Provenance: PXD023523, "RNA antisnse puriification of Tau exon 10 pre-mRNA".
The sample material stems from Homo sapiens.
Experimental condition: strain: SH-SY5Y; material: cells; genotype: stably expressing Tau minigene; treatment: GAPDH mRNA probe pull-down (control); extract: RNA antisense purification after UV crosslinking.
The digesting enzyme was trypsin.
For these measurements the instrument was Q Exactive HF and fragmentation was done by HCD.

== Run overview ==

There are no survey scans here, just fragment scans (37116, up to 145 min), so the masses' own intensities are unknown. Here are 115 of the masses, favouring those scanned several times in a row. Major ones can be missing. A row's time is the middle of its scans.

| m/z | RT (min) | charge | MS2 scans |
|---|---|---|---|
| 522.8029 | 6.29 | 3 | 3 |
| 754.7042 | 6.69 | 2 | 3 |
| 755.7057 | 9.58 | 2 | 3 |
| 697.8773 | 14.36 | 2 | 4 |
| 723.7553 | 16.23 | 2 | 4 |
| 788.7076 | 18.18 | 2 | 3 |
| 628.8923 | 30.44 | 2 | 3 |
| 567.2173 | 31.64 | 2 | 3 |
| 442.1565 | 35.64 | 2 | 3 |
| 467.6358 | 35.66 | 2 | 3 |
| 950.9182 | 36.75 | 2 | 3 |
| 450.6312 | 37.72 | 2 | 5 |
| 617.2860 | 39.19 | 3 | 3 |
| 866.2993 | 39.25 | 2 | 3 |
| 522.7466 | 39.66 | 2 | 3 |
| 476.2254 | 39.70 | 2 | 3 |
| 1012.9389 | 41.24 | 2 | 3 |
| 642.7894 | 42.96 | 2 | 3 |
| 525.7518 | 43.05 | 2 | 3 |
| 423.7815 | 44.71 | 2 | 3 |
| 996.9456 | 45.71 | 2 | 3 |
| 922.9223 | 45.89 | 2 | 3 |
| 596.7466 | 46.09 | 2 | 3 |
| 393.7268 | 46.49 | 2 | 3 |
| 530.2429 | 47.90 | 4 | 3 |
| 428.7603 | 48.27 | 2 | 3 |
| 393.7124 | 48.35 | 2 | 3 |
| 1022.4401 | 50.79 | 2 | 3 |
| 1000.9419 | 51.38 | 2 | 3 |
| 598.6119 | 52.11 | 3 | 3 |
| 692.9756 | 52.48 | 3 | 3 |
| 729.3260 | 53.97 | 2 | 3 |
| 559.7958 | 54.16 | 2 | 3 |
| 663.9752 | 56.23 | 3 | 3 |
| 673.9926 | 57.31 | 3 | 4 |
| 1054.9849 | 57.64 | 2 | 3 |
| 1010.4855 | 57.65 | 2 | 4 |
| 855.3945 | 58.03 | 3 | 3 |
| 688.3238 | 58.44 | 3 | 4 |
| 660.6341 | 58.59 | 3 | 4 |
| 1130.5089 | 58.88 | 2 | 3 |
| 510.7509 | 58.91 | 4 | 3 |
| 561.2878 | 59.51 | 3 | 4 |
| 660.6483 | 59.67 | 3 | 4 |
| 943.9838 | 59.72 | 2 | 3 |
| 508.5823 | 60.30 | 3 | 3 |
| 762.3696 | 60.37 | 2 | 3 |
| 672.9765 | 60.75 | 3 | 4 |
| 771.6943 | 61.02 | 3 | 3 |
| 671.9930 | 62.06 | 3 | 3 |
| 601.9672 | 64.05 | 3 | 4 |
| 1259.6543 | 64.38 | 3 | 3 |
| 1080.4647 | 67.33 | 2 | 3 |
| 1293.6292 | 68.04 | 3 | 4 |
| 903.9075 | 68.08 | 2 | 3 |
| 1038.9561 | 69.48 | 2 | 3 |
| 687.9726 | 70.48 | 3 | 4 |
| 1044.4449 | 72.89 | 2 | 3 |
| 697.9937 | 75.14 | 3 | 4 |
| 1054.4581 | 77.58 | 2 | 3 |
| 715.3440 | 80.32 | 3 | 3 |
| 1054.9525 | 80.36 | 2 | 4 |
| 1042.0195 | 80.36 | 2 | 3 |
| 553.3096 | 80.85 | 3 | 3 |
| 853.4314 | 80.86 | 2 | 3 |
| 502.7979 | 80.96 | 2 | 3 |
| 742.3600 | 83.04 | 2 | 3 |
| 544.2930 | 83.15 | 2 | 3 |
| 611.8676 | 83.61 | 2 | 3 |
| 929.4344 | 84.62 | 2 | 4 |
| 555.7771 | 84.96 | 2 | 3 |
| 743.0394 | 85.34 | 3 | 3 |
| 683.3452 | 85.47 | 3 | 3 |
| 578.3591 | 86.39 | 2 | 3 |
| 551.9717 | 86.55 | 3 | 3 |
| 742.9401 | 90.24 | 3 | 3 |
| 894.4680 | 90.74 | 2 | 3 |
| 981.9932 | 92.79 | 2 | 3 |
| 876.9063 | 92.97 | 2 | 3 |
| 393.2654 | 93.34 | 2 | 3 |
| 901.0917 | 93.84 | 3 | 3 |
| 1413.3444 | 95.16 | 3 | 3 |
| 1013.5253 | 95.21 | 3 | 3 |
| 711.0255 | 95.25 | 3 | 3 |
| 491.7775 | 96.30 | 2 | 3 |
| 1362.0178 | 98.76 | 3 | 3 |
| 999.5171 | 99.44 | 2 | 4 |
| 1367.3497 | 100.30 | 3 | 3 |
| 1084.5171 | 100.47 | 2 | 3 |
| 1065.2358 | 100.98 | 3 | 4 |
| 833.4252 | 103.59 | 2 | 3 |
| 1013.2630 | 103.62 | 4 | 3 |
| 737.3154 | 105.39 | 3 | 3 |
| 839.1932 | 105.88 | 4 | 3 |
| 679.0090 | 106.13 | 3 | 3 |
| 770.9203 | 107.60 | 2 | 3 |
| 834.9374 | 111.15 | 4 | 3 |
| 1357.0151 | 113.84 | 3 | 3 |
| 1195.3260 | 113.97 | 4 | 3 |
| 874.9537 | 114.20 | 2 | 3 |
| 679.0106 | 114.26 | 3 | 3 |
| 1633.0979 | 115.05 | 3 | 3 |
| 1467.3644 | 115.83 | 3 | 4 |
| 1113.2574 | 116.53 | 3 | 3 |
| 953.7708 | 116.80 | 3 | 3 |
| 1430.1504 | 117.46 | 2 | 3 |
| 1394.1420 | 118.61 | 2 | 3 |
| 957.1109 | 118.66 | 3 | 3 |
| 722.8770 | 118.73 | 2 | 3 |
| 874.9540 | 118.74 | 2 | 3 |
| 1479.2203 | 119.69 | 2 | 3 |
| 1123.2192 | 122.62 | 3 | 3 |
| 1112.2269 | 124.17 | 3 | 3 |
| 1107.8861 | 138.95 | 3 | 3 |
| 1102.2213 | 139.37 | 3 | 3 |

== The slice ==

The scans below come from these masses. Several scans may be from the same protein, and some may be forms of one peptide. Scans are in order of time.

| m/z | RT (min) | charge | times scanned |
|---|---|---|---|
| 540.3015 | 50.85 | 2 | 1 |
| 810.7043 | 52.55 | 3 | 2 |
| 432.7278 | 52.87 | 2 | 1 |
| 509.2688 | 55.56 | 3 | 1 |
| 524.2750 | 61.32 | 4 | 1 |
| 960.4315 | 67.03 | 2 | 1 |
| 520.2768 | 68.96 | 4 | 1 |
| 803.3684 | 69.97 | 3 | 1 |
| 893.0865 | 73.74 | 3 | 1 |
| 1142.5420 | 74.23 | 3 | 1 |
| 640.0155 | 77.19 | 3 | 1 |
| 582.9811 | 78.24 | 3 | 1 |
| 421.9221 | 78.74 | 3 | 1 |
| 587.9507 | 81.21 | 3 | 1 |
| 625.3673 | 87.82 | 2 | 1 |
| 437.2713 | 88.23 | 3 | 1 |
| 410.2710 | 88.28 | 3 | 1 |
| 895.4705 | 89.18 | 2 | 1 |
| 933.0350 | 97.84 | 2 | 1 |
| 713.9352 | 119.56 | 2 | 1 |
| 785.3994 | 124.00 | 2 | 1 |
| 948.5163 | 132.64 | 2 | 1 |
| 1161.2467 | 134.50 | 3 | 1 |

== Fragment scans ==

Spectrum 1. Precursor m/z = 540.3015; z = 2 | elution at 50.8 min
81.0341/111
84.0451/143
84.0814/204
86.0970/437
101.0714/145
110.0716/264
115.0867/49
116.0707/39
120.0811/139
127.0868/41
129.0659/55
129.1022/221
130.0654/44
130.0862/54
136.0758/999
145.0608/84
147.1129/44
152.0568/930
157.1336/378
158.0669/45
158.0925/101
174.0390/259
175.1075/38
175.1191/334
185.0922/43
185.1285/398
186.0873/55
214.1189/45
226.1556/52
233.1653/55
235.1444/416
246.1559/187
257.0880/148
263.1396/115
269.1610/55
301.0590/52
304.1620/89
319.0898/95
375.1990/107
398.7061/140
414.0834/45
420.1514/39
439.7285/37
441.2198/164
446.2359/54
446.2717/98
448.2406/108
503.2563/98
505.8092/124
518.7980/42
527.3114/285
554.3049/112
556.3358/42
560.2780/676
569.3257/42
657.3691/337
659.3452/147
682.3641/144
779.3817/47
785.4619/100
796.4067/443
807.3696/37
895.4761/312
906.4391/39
Annotation:
84.0451	imm(E-H2O)
86.0970	imm(L/I)
101.0714	imm(Q)
110.0716	imm(H)
157.1336	a2
158.0925	y1-NH3
175.1191	y1
185.1285	b2
304.1620	y2
398.7061	y6++
439.7285	y7-NH3++
441.2198	y3
448.2406	y7++
554.3049	y4
682.3641	y5
779.3817	y6-NH3
796.4067	y6
895.4761	y7
Putative IDs: {"ALVNQLHER": "very high, 99%"}

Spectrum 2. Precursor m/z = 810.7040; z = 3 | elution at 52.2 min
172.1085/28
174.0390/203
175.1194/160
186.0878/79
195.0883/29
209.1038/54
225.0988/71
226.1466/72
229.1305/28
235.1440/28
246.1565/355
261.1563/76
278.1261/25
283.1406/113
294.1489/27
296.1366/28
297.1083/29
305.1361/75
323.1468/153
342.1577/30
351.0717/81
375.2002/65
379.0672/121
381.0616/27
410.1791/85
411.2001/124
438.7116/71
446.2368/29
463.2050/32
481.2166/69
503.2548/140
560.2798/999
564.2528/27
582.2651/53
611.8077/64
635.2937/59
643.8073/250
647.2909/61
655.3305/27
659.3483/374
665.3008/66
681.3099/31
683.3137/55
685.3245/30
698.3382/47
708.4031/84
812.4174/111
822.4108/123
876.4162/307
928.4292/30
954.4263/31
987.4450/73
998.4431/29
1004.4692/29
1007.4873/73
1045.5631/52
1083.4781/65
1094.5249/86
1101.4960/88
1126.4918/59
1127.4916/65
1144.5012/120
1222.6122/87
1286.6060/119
Annotation:
195.0883	b2
261.1563	y2
283.1406	internal PGQ
342.1577	b3
411.2001	internal PGQQ
438.7116	y7++
611.8077	y11-CH4SO++
635.2937	y11-NH3++
643.8073	y11++
681.3099	b6-NH3
698.3382	b6
812.4174	y7-CH4SO
876.4162	y7
928.4292	b8
987.4450	y8-NH3
998.4431	b9-NH3
1004.4692	y8
1126.4918	b10-H2O
1127.4916	b10-H2O 13C
1144.5012	b10
1222.6122	y11-CH4SO
1286.6060	y11
Putative IDs: {"GHFQGK[Carbamyl]TESEPGQQPM[Oxidation]ELENK": "low, 40%"}

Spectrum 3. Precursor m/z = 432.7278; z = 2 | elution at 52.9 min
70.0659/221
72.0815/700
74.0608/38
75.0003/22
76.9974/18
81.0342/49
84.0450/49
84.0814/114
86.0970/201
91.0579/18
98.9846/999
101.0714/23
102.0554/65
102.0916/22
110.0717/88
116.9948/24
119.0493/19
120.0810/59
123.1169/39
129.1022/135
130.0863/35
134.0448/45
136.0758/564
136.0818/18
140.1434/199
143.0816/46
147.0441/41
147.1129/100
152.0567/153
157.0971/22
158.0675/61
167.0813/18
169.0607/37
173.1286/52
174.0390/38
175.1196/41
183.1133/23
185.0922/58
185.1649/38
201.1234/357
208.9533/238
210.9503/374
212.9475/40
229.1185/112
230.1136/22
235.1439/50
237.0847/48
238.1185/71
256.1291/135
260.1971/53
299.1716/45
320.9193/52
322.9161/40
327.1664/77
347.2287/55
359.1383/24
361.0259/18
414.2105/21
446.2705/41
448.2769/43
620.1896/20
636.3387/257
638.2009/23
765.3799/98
Annotation:
74.0608	imm(T)
84.0814	imm(K-NH3)
86.0970	imm(L/I)
129.1022	y1-H2O
130.0863	y1-NH3
147.1129	y1
201.1234	a2
229.1185	b2
260.1971	y2
347.2287	y3
636.3387	y6
Putative IDs: {"LDGTMSIK": "high, 95%"}

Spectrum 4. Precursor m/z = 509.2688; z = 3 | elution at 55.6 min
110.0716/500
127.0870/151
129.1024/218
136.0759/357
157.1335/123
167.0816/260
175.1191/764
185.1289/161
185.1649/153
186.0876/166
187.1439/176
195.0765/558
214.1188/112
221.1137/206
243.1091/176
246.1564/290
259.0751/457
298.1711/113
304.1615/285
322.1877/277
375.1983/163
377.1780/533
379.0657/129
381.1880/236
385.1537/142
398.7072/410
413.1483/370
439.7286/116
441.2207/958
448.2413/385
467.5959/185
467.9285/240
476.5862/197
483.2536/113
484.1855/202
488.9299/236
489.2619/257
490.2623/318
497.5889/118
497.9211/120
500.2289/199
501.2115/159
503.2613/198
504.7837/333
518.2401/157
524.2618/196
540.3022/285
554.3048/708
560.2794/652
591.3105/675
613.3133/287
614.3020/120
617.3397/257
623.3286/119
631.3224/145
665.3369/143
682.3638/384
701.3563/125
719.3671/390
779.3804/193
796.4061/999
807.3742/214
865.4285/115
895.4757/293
Compared with scan 1, the neutral mass is about 446.20 Da heavier. Shared peaks include that scan's y2, y3, y4, y5, y6, y6++, y7 and y7++. Moved by the same mass: scan 1's b2 to 631.3224 (b5 here).
Annotation:
110.0716	imm(H)
157.1335	internal AL-CO
175.1191	y1
185.1289	internal AL
214.1188	internal VN
221.1137	y3++
243.1091	internal NQ
259.0751	b2-NH3
304.1615	y2
398.7072	y6++
439.7286	y7-NH3++
441.2207	y3
448.2413	y7++
500.2289	b4-H2O
501.2115	b4-NH3
503.2613	prec-H2O+++
504.7837	y8++
518.2401	b4
540.3022	y9++
554.3048	y4
613.3133	b5-H2O
614.3020	b5-NH3
617.3397	y10-NH3++
631.3224	b5
665.3369	y5-NH3
682.3638	y5
779.3804	y6-NH3
796.4061	y6
895.4757	y7
Putative IDs: {"QM[Oxidation]K[Carbamyl]ALVNQLHER": "high, 85%"}

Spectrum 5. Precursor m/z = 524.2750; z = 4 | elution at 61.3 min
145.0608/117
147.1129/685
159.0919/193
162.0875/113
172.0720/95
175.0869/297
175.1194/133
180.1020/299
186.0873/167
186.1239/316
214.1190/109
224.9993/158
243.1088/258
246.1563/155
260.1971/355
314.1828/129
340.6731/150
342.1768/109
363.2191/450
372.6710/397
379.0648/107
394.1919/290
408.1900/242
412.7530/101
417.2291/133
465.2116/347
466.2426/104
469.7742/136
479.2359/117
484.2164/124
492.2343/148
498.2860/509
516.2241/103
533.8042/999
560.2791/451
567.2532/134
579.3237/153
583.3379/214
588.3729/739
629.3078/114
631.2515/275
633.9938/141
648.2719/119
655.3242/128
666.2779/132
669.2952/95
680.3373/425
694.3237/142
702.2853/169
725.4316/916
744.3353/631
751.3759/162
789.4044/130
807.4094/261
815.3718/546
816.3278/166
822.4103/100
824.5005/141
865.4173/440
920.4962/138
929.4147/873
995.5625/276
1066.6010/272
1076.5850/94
Annotation:
147.1129	y1
172.0720	internal GN
186.0873	internal AN
186.1239	internal NV-CO
214.1190	internal NV
243.1088	internal AGN
260.1971	y2
342.1768	internal NVAG
363.2191	y7++
372.6710	b6++
408.1900	b7++
412.7530	y8++
417.2291	b3
465.2116	b8++
469.7742	y9++
484.2164	internal RPDD
498.2860	y10++
516.2241	internal M[Oxidation]RPD
533.8042	y11++
583.3379	y12++
588.3729	y6
629.3078	b5
680.3373	b6-CH4SO
725.4316	y7
744.3353	b6
751.3759	b7-CH4SO
815.3718	b7
824.5005	y8
865.4173	b8-CH4SO
929.4147	b8
995.5625	y10
1066.6010	y11
Putative IDs: {"IM[Oxidation]RPDDANVAGNVHGGTILK": "very high, 99%"}

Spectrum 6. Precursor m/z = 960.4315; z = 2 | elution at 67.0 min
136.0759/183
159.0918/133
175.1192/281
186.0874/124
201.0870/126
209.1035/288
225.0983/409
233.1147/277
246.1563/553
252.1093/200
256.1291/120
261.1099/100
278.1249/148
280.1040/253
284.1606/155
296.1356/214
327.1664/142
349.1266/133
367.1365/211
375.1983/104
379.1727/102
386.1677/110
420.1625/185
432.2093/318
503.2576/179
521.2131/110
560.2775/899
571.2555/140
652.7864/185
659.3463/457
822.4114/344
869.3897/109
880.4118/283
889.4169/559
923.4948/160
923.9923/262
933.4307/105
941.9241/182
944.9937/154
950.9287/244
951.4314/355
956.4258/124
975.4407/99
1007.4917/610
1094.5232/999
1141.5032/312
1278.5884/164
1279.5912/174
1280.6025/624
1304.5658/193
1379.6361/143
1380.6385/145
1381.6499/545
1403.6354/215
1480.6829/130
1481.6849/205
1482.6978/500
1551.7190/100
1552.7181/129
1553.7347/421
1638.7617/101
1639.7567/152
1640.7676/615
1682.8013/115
Annotation: none made
Putative IDs: unknown

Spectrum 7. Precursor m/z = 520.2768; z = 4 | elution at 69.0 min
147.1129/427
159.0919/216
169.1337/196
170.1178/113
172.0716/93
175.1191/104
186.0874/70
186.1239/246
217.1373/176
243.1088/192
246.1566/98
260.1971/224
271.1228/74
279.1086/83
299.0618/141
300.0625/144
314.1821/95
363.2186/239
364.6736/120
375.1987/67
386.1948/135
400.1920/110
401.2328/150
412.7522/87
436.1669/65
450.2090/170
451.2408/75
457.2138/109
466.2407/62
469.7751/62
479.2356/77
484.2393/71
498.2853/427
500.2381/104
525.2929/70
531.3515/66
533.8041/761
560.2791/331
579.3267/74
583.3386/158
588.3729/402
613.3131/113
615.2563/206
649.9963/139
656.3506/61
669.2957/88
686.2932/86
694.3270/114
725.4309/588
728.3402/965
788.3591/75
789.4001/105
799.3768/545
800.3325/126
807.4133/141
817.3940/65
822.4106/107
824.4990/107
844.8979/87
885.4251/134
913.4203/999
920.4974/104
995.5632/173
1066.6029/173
Compared with scan 5, the neutral mass is about 15.99 Da lighter. Shared peaks include that scan's y7++, y8, y8++, y9++, y10, y11, y11++ and y12++. Moved by the same mass, divided by the ion's charge: scan 5's b3 to 401.2328, b5 to 613.3131, b6 to 728.3402, b6++ to 364.6736, b7 to 799.3768.
Annotation:
147.1129	y1
172.0716	internal GN
186.0874	internal AN
217.1373	a2
243.1088	internal AGN
260.1971	y2
363.2186	y7++
364.6736	b6++
400.1920	b7++
401.2328	b3
412.7522	y8++
457.2138	b8++
469.7751	y9++
498.2853	b4
525.2929	y11-NH3++
531.3515	y5
533.8041	y11++
583.3386	y12++
588.3729	y6
613.3131	b5
725.4309	y7
728.3402	b6
799.3768	b7
824.4990	y8
844.8979	b17-NH3++
885.4251	a8
913.4203	b8
995.5632	y10
1066.6029	y11
Putative IDs: {"IMRPDDANVAGNVHGGTILK": "very high, 99%"}

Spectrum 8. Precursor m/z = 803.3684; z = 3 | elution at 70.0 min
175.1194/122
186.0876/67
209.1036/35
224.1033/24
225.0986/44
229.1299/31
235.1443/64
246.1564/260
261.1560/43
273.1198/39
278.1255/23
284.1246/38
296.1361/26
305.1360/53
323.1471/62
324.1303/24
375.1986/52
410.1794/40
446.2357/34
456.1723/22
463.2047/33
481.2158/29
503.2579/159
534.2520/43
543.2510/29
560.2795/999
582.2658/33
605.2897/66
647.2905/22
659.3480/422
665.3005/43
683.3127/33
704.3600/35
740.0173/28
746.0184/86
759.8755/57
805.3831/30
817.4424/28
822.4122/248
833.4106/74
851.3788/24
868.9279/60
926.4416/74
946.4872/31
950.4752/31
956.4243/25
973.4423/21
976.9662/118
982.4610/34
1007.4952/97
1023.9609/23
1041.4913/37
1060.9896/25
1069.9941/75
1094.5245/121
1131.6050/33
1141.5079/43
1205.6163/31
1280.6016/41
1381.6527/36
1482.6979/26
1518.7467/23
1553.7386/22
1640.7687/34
Annotation:
261.1560	y2
456.1723	b5
534.2520	y5
605.2897	y6
704.3600	y7
746.0184	y22+++
759.8755	y15++
817.4424	y8
833.4106	y16++
868.9279	y17++
926.4416	y18++
946.4872	y9
976.9662	y19++
1041.4913	y20++
1060.9896	y21-H2O++
1069.9941	y21++
1131.6050	y11
1518.7467	y15
Putative IDs: {"DGPGETDAFGNSEGKELVASGENK": "very high, 99%"}

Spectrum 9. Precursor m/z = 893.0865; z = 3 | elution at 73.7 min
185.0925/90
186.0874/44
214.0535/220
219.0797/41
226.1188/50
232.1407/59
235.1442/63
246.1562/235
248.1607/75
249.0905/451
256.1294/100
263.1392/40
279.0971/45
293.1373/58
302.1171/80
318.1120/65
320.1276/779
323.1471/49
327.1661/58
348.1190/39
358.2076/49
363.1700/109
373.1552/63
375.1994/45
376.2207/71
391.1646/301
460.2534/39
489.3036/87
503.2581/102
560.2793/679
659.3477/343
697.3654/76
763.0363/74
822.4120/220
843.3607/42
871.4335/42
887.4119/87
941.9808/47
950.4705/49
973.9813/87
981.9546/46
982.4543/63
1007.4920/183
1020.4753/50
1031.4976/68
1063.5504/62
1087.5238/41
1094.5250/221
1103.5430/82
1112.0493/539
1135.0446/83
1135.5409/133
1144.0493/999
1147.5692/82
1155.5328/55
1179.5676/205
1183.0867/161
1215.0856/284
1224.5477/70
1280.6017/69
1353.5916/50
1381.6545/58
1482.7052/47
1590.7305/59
Annotation:
185.0925	b2-CH4SO
219.0797	internal M[Oxidation]A
226.1188	internal PQ
248.1607	y2
249.0905	b2
256.1294	b3-CH4SO
302.1171	b3-H2O
320.1276	b3
327.1661	b4-CH4SO
358.2076	y3-H2O
363.1700	a4
373.1552	b4-H2O
376.2207	y3
391.1646	b4
489.3036	y4
697.3654	internal PQDSLR
887.4119	prec-NH3+++
941.9808	y17-CH4SO++
973.9813	y17++
1031.4976	y18++
1063.5504	y9
1087.5238	b10
1112.0493	y20-CH4SO++
1135.0446	y20-H2O++
1135.5409	y20-NH3++
1144.0493	y20++
1147.5692	y21-CH4SO++
1179.5676	y21++
1183.0867	y22-CH4SO++
1215.0856	y22++
1590.7305	y14
Putative IDs: {"TM[Oxidation]AAPQDSLRPGEEDEGM[Oxidation]QLLQTK": "high, 90%"}

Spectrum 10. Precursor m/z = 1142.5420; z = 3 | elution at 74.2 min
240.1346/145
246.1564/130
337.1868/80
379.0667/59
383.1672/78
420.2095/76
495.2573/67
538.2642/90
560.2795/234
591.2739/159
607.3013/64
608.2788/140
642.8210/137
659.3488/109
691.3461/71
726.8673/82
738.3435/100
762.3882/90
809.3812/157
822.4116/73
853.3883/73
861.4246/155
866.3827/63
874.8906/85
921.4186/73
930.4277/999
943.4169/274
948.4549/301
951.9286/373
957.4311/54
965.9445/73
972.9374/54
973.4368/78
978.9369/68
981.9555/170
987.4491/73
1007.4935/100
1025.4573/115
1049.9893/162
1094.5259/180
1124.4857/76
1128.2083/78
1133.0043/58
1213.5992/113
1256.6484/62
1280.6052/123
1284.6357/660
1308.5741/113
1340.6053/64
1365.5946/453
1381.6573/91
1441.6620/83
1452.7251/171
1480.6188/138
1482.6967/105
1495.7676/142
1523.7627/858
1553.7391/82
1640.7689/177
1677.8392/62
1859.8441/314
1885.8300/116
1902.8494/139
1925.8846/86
Annotation:
240.1346	internal PAA
337.1868	internal PPAA
383.1672	b4
420.2095	y4
538.2642	internal PGPK[Carbamyl]D
591.2739	y6
607.3013	b13++
608.2788	b6
642.8210	b14++
691.3461	b15++
726.8673	b16++
738.3435	y7
762.3882	b17++
809.3812	y8
861.4246	b9
866.3827	y17-NH3++
874.8906	y17++
943.4169	y19-NH3++
948.4549	b10
951.9286	y19++
978.9369	y20-NH3++
987.4491	y20++
1025.4573	y10
1094.5259	y34+++
1213.5992	b13
1256.6484	a14
1284.6357	b14
1308.5741	y13
1365.5946	y14
1452.7251	b16
1480.6188	y15
1495.7676	a17
1523.7627	b17
1677.8392	b19
1885.8300	y19-NH3
1902.8494	y19
Putative IDs: {"GSTHPQPGVSPPAAPAAPGPK[Carbamyl]DGPGETDAFGNSEGK": "high, 90%"}

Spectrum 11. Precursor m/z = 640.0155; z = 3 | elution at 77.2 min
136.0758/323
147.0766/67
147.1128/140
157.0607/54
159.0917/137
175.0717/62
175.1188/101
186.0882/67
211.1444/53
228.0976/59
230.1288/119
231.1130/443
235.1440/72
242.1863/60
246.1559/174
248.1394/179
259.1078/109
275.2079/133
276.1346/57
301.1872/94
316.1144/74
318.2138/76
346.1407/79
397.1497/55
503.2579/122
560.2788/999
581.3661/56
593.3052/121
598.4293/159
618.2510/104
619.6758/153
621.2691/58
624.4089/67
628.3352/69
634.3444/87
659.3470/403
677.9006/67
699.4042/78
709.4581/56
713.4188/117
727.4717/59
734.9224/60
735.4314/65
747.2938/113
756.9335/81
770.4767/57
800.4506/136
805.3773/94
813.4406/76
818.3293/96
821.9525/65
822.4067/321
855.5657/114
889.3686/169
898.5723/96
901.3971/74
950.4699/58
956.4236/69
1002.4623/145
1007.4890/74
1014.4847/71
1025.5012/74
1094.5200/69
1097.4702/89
Annotation:
147.1128	y1
248.1394	a2
259.1078	b2-NH3
275.2079	y2
276.1346	b2
316.1144	internal ADE
346.1407	b3-NH3
598.4293	y5
618.2510	b6-H2O
634.3444	prec-NH3+++
699.4042	y12++
709.4581	y6-H2O
727.4717	y6
734.9224	y13++
747.2938	b7-H2O
813.4406	y15-NH3++
818.3293	b8-H2O
821.9525	y15++
889.3686	b9-H2O
898.5723	y7
1002.4623	b10-H2O
Putative IDs: {"QFSSADEAALK[Carbamyl]EPIIKK": "high, 90%"}

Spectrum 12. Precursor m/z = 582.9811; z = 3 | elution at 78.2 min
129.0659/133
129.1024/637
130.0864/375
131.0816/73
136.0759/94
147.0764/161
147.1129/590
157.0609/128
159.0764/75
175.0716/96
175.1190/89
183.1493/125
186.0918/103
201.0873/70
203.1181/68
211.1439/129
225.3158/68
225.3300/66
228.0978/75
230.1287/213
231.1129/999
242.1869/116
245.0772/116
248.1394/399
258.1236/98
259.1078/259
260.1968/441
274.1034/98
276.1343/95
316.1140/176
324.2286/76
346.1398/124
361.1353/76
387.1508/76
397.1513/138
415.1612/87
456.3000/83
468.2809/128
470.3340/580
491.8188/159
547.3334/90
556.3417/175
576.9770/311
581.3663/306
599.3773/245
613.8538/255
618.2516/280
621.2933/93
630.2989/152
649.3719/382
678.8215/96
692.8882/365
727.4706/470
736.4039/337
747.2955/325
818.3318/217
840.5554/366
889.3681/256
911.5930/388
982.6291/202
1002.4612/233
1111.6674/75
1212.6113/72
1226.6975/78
Against scan 11, the neutral mass is about 171.10 Da lighter. Recurring here: scan 11's b2 and y1. Moved by the same mass, divided by the ion's charge: that scan's y7 to 727.4706 (y6 here), y12++ to 613.8538 (y11++ here), y13++ to 649.3719 (y12++ here), y15++ to 736.4039 (y14++ here).
Annotation:
129.1024	y1-H2O
130.0864	y1-NH3
131.0816	internal SA-CO
147.0764	internal SS-CO
147.1129	y1
157.0609	internal SS-H2O
159.0764	internal SA
175.0716	internal SS
183.1493	internal PI-CO
201.0873	internal EA
211.1439	internal PI
242.1869	y2-H2O
245.0772	internal DE
248.1394	a2
258.1236	b2-H2O
259.1078	b2-NH3
260.1968	y2
274.1034	internal SAD
276.1343	b2
316.1140	internal ADE
324.2286	internal PII
346.1398	b3-NH3
361.1353	internal SSAD
387.1508	internal ADEA
456.3000	y8++
468.2809	internal LKEP
470.3340	y4
491.8188	y9++
547.3334	y10-H2O++
556.3417	y10++
576.9770	prec-H2O+++
581.3663	y5-H2O
599.3773	y5
613.8538	y11++
618.2516	b6-H2O
630.2989	b12-H2O++
649.3719	y12++
678.8215	b13-H2O++
692.8882	y13++
727.4706	y6
736.4039	y14++
747.2955	b7-H2O
818.3318	b8-H2O
840.5554	y7
889.3681	b9-H2O
911.5930	y8
982.6291	y9
1002.4612	b10-H2O
1111.6674	y10
1226.6975	y11
Putative IDs: {"QFSSADEAALKEPIIK": "very high, 99%"}

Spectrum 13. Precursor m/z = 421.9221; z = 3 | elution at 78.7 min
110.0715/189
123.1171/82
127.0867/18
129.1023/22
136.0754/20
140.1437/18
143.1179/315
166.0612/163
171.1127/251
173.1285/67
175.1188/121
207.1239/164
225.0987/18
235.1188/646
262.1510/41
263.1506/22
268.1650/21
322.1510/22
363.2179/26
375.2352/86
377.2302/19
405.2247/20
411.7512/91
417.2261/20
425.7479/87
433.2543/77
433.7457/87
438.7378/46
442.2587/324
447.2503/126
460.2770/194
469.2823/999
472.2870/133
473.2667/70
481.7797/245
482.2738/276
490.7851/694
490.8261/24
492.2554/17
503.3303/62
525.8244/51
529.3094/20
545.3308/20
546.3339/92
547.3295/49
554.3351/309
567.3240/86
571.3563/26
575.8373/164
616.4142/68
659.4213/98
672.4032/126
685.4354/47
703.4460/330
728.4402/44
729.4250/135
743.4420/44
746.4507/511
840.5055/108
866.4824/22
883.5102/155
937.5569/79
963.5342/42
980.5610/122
Annotation:
110.0715	imm(H)
143.1179	a2
171.1127	b2
175.1188	y1
207.1239	internal PH-CO
225.0987	internal HS
235.1188	internal PH
262.1510	y2
268.1650	internal GLP
322.1510	internal PHS
375.2352	y3
405.2247	internal GLPH
433.2543	y7-H2O++
433.7457	y7-NH3++
442.2587	y7++
481.7797	y8-H2O++
482.2738	y8-NH3++
490.7851	y8++
529.3094	y4-NH3
546.3339	y4
547.3295	y9++
567.3240	y10-NH3++
575.8373	y10++
659.4213	y5
728.4402	y6-H2O
729.4250	y6-NH3
746.4507	y6
866.4824	y7-NH3
883.5102	y7
963.5342	y8-NH3
980.5610	y8
Putative IDs: {"IGLPHSIK[Carbamyl]LSR": "high, 90%"}

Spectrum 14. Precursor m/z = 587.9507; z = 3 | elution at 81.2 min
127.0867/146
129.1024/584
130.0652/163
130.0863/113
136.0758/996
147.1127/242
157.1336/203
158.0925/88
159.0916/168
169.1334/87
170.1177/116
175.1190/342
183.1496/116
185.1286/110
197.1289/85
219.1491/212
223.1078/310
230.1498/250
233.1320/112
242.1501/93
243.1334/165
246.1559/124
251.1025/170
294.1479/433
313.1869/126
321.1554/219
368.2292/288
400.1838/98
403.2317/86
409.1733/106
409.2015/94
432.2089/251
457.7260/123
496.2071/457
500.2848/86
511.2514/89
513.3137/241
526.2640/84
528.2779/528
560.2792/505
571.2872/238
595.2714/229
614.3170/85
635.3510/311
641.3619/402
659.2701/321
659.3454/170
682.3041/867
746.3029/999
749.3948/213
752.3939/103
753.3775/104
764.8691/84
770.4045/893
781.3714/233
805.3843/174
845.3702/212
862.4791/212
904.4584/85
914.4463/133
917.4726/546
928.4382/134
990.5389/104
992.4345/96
Annotation:
129.1024	y1-H2O
130.0863	y1-NH3
136.0758	imm(Y)
147.1127	y1
223.1078	internal SY-CO
230.1498	y2-CH4SO
243.1334	internal IE
251.1025	internal SY
294.1479	y2
400.1838	internal NEGV
409.1733	y3
432.2089	y4-CH4SO
496.2071	y4
500.2848	a5
511.2514	b5-NH3
528.2779	b5
595.2714	y5-CH4SO
641.3619	b6
659.2701	y5
682.3041	y6-CH4SO
746.3029	y6
752.3939	b7-H2O
753.3775	b7-NH3
770.4045	b7
781.3714	y7-CH4SO
845.3702	y7
917.4726	b8
928.4382	y8-CH4SO
992.4345	y8
Putative IDs: {"KNEGVIEFVSYSDM[Oxidation]K": "very high, 99%"}

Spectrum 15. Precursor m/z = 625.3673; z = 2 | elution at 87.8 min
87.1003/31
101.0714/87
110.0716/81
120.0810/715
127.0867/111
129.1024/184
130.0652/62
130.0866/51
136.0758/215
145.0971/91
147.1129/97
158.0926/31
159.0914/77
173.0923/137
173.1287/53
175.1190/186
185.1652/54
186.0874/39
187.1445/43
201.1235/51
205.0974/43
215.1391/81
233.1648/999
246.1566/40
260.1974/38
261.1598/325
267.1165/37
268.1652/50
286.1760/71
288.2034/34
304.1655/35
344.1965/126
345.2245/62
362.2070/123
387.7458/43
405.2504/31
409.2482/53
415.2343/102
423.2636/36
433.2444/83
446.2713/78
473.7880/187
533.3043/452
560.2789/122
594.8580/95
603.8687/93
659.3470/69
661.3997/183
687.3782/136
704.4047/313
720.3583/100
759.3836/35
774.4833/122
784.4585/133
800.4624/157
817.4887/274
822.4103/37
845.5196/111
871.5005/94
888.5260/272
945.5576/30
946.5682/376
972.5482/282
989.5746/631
Annotation:
120.0810	imm(F)
145.0971	internal TA-CO
158.0926	y1-NH3
173.0923	internal TA
175.1190	y1
187.1445	internal IT-CO
215.1391	internal IT
233.1648	a2
261.1598	b2
268.1652	internal ITA-H2O
286.1760	internal ITA
288.2034	y2
344.1965	b3-H2O
345.2245	y3
362.2070	b3
405.2504	a4
409.2482	y7++
415.2343	b4-H2O
433.2444	b4
446.2713	y4
533.3043	y5
687.3782	y6-NH3
704.4047	y6
800.4624	y7-NH3
817.4887	y7
871.5005	y8-NH3
888.5260	y8
972.5482	y9-NH3
989.5746	y9
Putative IDs: {"FITALK[Carbamyl]STGLR": "high, 90%"}

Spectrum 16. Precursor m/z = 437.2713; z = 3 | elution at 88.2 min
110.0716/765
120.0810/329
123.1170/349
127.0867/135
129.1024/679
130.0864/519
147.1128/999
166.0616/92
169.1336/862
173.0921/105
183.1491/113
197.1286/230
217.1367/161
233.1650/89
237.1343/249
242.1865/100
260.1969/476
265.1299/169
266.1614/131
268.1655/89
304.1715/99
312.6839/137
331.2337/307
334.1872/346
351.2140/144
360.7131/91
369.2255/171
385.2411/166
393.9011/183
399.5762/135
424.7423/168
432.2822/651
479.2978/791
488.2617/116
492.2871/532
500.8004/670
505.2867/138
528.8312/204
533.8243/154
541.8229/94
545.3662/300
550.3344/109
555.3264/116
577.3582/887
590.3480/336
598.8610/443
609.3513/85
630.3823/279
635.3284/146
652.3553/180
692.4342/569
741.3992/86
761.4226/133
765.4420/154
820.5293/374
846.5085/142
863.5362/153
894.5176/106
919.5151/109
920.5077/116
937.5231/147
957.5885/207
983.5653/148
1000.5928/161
Annotation:
110.0716	imm(H)
120.0810	imm(F)
129.1024	y1-H2O
130.0864	y1-NH3
147.1128	y1
169.1336	internal PV-CO
173.0921	internal TA
183.1491	a2
197.1286	internal PV
237.1343	internal VH
242.1865	y2-H2O
260.1969	y2
331.2337	y3
334.1872	internal PVH
399.5762	y10+++
432.2822	y4
492.2871	y8-NH3++
500.8004	y8++
505.2867	internal PVHK[Carbamyl]
541.8229	y9-NH3++
545.3662	y5
550.3344	y9++
590.3480	y10-NH3++
598.8610	y10++
652.3553	internal PVHK[Carbamyl]F
692.4342	y6
765.4420	b6
846.5085	y7-NH3
863.5362	y7
983.5653	y8-NH3
1000.5928	y8
Putative IDs: {"IPVHK[Carbamyl]FITALK": "moderate, 70%", "[Carbamyl]-IPVHKFITALK": "very low, 15%"}
Same sequence; the site is what is uncertain.

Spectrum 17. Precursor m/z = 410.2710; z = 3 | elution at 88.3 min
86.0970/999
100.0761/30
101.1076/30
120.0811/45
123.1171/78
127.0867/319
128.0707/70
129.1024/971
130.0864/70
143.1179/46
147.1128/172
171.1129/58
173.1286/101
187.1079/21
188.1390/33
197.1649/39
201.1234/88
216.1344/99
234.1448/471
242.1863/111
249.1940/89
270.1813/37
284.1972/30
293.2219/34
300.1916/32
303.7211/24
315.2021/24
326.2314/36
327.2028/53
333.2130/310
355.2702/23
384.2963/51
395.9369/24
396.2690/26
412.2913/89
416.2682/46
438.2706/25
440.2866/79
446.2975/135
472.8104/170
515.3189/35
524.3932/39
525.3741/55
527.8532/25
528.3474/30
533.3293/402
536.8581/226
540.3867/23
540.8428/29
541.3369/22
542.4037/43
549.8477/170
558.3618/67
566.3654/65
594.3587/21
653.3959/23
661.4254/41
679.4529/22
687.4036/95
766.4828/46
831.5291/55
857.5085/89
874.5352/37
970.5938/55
Annotation:
86.0970	imm(L/I)
101.1076	imm(K)
129.1024	y1-H2O
130.0864	y1-NH3
143.1179	internal LG-CO
147.1128	y1
171.1129	internal LG
173.1286	internal SL-CO
187.1079	internal VS
201.1234	internal SL
216.1344	y2-H2O
234.1448	y2
242.1863	b2
284.1972	internal LGL
300.1916	internal SLV
315.2021	y3-H2O
333.2130	y3
355.2702	b3
384.2963	a4
412.2913	b4
440.2866	b8-NH3++
446.2975	y4
515.3189	y5-H2O
525.3741	b5
533.3293	y5
549.8477	y10-NH3++
558.3618	y10++
679.4529	b6-NH3
687.4036	y6-NH3
766.4828	b7-NH3
857.5085	y8-NH3
874.5352	y8
970.5938	y9-NH3
Putative IDs: {"IKLGLK[Carbamyl]SLVSK": "high, 85%"}

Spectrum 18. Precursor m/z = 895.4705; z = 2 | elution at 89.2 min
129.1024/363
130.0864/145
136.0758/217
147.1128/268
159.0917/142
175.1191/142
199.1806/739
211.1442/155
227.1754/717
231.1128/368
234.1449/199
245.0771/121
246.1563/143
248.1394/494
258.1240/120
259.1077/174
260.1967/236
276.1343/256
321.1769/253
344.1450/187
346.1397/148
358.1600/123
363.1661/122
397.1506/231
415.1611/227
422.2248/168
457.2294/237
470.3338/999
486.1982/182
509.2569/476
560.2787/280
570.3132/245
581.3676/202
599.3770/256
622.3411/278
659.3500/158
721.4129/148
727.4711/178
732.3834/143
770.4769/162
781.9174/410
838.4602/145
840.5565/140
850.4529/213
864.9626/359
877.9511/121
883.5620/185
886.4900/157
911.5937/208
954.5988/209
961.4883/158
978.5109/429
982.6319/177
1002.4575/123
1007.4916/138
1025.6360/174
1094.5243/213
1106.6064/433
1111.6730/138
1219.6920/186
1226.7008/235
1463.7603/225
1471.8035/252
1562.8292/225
Annotation: none made
Putative IDs: unknown

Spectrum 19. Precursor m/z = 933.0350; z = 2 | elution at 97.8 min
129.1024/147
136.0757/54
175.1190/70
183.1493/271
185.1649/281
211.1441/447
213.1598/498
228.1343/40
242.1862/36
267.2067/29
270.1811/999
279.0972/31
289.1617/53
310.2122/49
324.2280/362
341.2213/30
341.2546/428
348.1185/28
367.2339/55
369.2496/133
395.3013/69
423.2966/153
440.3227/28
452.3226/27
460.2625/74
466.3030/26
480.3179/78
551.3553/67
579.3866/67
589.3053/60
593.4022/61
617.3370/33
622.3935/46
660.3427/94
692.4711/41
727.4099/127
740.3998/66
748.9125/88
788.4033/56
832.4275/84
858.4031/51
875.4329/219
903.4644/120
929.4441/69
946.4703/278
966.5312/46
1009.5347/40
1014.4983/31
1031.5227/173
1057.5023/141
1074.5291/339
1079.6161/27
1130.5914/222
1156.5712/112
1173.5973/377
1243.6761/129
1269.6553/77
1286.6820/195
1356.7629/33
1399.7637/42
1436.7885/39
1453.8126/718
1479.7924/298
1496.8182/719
Annotation:
175.1190	y1
183.1493	internal PI-CO
185.1649	a2
211.1441	internal PI
213.1598	b2
228.1343	internal VQ
242.1862	a3
270.1811	b3
289.1617	y2
310.2122	internal VPI
324.2280	internal PII
341.2213	internal IVQ
341.2546	a4
367.2339	internal LGVP
369.2496	b4
423.2966	internal VPII
460.2625	y3
466.3030	b5
551.3553	internal PIIVQ
579.3866	b6
589.3053	y4
622.3935	internal PIIVQA
660.3427	y5
692.4711	b7
740.3998	y13-NH3++
748.9125	y13++
788.4033	y6
858.4031	y7-NH3
875.4329	y7
929.4441	y8-NH3
946.4703	y8
1057.5023	y9-NH3
1074.5291	y9
1156.5712	y10-NH3
1173.5973	y10
1269.6553	y11-NH3
1286.6820	y11
1399.7637	y12
1479.7924	y13-NH3
1496.8182	y13
Putative IDs: {"VLGVPIIVQASQAEK[Carbamyl]NR": "high, 90%"}

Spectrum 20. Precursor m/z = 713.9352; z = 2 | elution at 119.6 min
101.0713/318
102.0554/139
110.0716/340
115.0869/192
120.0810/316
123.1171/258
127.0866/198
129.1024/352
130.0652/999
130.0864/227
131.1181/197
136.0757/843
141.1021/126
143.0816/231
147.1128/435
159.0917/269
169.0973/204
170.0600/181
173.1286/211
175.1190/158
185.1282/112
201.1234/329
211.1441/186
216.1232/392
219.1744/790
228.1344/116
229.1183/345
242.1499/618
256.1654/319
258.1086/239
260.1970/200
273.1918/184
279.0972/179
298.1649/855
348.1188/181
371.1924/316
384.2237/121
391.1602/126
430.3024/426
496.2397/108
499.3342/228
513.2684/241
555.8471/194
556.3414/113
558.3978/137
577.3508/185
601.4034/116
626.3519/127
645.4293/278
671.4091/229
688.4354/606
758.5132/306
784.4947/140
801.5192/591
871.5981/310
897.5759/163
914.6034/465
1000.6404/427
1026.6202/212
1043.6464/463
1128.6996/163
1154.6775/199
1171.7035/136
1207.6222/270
Annotation:
101.0713	imm(Q)
102.0554	imm(E)
115.0869	a2
129.1024	y1-H2O
130.0864	y1-NH3
143.0816	b2
147.1128	y1
256.1654	b3
260.1970	y2
371.1924	internal LQE
384.2237	b4
430.3024	y4
496.2397	b5-NH3
513.2684	b5
577.3508	y10-H2O++
601.4034	y5
626.3519	b6
671.4091	y6-NH3
688.4354	y6
784.4947	y7-NH3
801.5192	y7
897.5759	y8-NH3
914.6034	y8
1026.6202	y9-NH3
1043.6464	y9
1154.6775	y10-NH3
1171.7035	y10
Putative IDs: {"AALQELLSK[Carbamyl]GLIK": "high, 90%"}

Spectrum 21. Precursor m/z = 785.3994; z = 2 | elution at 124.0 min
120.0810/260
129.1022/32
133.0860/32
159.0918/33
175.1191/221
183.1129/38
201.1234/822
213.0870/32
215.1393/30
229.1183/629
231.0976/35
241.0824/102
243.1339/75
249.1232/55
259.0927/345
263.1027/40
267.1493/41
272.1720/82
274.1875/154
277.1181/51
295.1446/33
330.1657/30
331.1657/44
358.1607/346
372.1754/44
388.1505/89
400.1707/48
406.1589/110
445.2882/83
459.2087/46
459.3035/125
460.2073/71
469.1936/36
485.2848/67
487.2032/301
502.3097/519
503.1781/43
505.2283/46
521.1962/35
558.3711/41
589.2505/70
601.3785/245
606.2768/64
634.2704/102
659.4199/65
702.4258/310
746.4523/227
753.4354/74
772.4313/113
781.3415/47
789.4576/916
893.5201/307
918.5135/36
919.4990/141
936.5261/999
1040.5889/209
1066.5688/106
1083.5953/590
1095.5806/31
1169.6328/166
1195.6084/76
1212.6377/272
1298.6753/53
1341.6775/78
Annotation:
120.0810	imm(F)
175.1191	y1
201.1234	a2
215.1393	internal LE-CO
229.1183	b2
231.0976	internal EE-CO
241.0824	internal EE-H2O
243.1339	internal LE
249.1232	internal EF-CO
259.0927	internal EE
267.1493	internal FF-CO
274.1875	y2
277.1181	internal EF
295.1446	internal FF
330.1657	a3
358.1607	b3
372.1754	internal LEE
388.1505	internal EEF-H2O
406.1589	internal EEF
445.2882	y3
459.2087	a4
469.1936	b4-H2O
485.2848	y4-NH3
487.2032	b4
502.3097	y4
601.3785	y5
606.2768	a5
634.2704	b5
702.4258	y6
772.4313	y7-NH3
781.3415	b6
789.4576	y7
918.5135	y8-H2O
919.4990	y8-NH3
936.5261	y8
1066.5688	y9-NH3
1083.5953	y9
1195.6084	y10-NH3
1212.6377	y10
1341.6775	y11
Putative IDs: {"DLEEFFSTVGK[Carbamyl]VR": "high, 90%"}

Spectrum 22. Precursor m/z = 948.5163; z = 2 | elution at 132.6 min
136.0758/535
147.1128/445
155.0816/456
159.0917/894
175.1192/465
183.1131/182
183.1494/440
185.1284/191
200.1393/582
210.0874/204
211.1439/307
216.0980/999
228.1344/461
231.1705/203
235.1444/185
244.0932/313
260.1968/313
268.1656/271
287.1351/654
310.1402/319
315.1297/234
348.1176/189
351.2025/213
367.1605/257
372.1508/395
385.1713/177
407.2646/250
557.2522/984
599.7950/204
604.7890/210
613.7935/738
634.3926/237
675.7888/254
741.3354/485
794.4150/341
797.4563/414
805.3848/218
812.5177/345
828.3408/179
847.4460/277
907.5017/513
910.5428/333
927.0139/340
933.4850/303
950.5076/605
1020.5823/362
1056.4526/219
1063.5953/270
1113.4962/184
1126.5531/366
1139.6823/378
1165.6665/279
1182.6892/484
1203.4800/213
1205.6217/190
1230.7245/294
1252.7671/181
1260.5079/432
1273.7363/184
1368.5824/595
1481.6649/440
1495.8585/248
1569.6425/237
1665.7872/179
Annotation: none made
Putative IDs: no peptide assigned

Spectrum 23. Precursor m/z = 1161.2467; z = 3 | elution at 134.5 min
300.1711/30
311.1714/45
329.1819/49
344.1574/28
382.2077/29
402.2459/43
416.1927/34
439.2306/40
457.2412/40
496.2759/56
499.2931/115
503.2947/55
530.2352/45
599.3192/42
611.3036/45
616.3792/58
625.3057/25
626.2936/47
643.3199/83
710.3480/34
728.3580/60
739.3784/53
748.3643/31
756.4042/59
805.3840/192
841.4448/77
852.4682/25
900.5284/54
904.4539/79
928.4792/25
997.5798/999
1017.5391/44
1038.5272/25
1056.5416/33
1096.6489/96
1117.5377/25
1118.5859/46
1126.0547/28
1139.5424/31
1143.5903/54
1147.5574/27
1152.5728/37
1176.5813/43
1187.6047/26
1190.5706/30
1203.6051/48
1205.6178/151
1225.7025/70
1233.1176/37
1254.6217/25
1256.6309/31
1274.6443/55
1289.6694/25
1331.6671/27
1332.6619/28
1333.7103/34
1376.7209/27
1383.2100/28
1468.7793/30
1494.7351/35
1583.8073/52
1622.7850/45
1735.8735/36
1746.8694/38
Annotation:
311.1714	internal VPGG
329.1819	internal LSQ
382.2077	internal PGGGI
402.2459	y4
499.2931	y11++
503.2947	y5
599.3192	b6
616.3792	y6
710.3480	b7-H2O
728.3580	b7
841.4448	b8
900.5284	y10
928.4792	b9
997.5798	y11
1038.5272	b10-H2O
1056.5416	b10
1096.6489	y12
1203.6051	b11
1225.7025	y13
1256.6309	b12-H2O
1274.6443	b12
1331.6671	b13
1332.6619	b13 13C
1468.7793	y15
1494.7351	b14
1583.8073	y16
1622.7850	b15
1735.8735	b16
1746.8694	y17
Putative IDs: {"PGSPFLELSQFAGYQLYDNEEVPGGGIITGIGR": "very high, 99%"}

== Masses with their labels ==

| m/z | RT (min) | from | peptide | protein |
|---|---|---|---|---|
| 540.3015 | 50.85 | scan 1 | ALVNQLHER | MCCC2 |
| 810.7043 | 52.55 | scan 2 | GHFQGK[Carbamyl]TESEPGQQPM[Oxidation]ELENK (only a guess) | FASTKD5, if the peptide is right |
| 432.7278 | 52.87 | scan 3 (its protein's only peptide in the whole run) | LDGTMSIK | RAD54L (rests on one peptide) |
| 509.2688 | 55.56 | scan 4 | QM[Oxidation]K[Carbamyl]ALVNQLHER | MCCC2 |
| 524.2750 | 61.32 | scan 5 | IM[Oxidation]RPDDANVAGNVHGGTILK | ACOT7 |
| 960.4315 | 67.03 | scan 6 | no label | - |
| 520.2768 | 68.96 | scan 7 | IMRPDDANVAGNVHGGTILK | ACOT7 |
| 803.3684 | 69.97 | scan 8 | DGPGETDAFGNSEGKELVASGENK | GLS |
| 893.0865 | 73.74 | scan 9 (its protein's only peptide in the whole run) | TM[Oxidation]AAPQDSLRPGEEDEGM[Oxidation]QLLQTK | STRA6 (rests on one peptide) |
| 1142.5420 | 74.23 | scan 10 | GSTHPQPGVSPPAAPAAPGPK[Carbamyl]DGPGETDAFGNSEGK | GLS |
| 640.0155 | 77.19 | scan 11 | QFSSADEAALK[Carbamyl]EPIIKK | MCCC2 |
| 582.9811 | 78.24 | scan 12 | QFSSADEAALKEPIIK | MCCC2 |
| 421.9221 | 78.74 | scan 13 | IGLPHSIK[Carbamyl]LSR | RBM39 |
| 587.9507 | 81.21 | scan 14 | KNEGVIEFVSYSDM[Oxidation]K | SRSF4 |
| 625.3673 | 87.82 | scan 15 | FITALK[Carbamyl]STGLR | GLS |
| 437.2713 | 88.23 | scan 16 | IPVHK[Carbamyl]FITALK (site uncertain) | GLS |
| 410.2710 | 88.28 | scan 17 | IKLGLK[Carbamyl]SLVSK | H1-4 (or a close relative) |
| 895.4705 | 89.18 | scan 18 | no label | - |
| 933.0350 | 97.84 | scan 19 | VLGVPIIVQASQAEK[Carbamyl]NR | RBM39 |
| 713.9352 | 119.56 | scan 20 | AALQELLSK[Carbamyl]GLIK | RPS25 |
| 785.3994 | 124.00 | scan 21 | DLEEFFSTVGK[Carbamyl]VR | RBM39 |
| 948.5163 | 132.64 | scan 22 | no label | - |
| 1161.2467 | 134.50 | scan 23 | PGSPFLELSQFAGYQLYDNEEVPGGGIITGIGR | MCCC2 |

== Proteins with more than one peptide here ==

- Scans 1, 4, 11, 12 and 23: 5 peptides of Methylcrotonoyl-CoA carboxylase beta chain, mitochondrial (MCCC2, Q9HCC0). These scans cover residues 48-59, 93-125 and 496-512 of its 563 residues.
- Scans 8, 10, 15 and 16: 4 peptides of Glutaminase kidney isoform, mitochondrial (GLS, O94925). These scans cover residues 86-130 and 154-169 of its 669 residues.
- Scans 13, 19 and 21: 3 peptides of RNA-binding protein 39 (RBM39, Q14498). These scans cover residues 112-122, 168-180 and 218-234 of its 530 residues.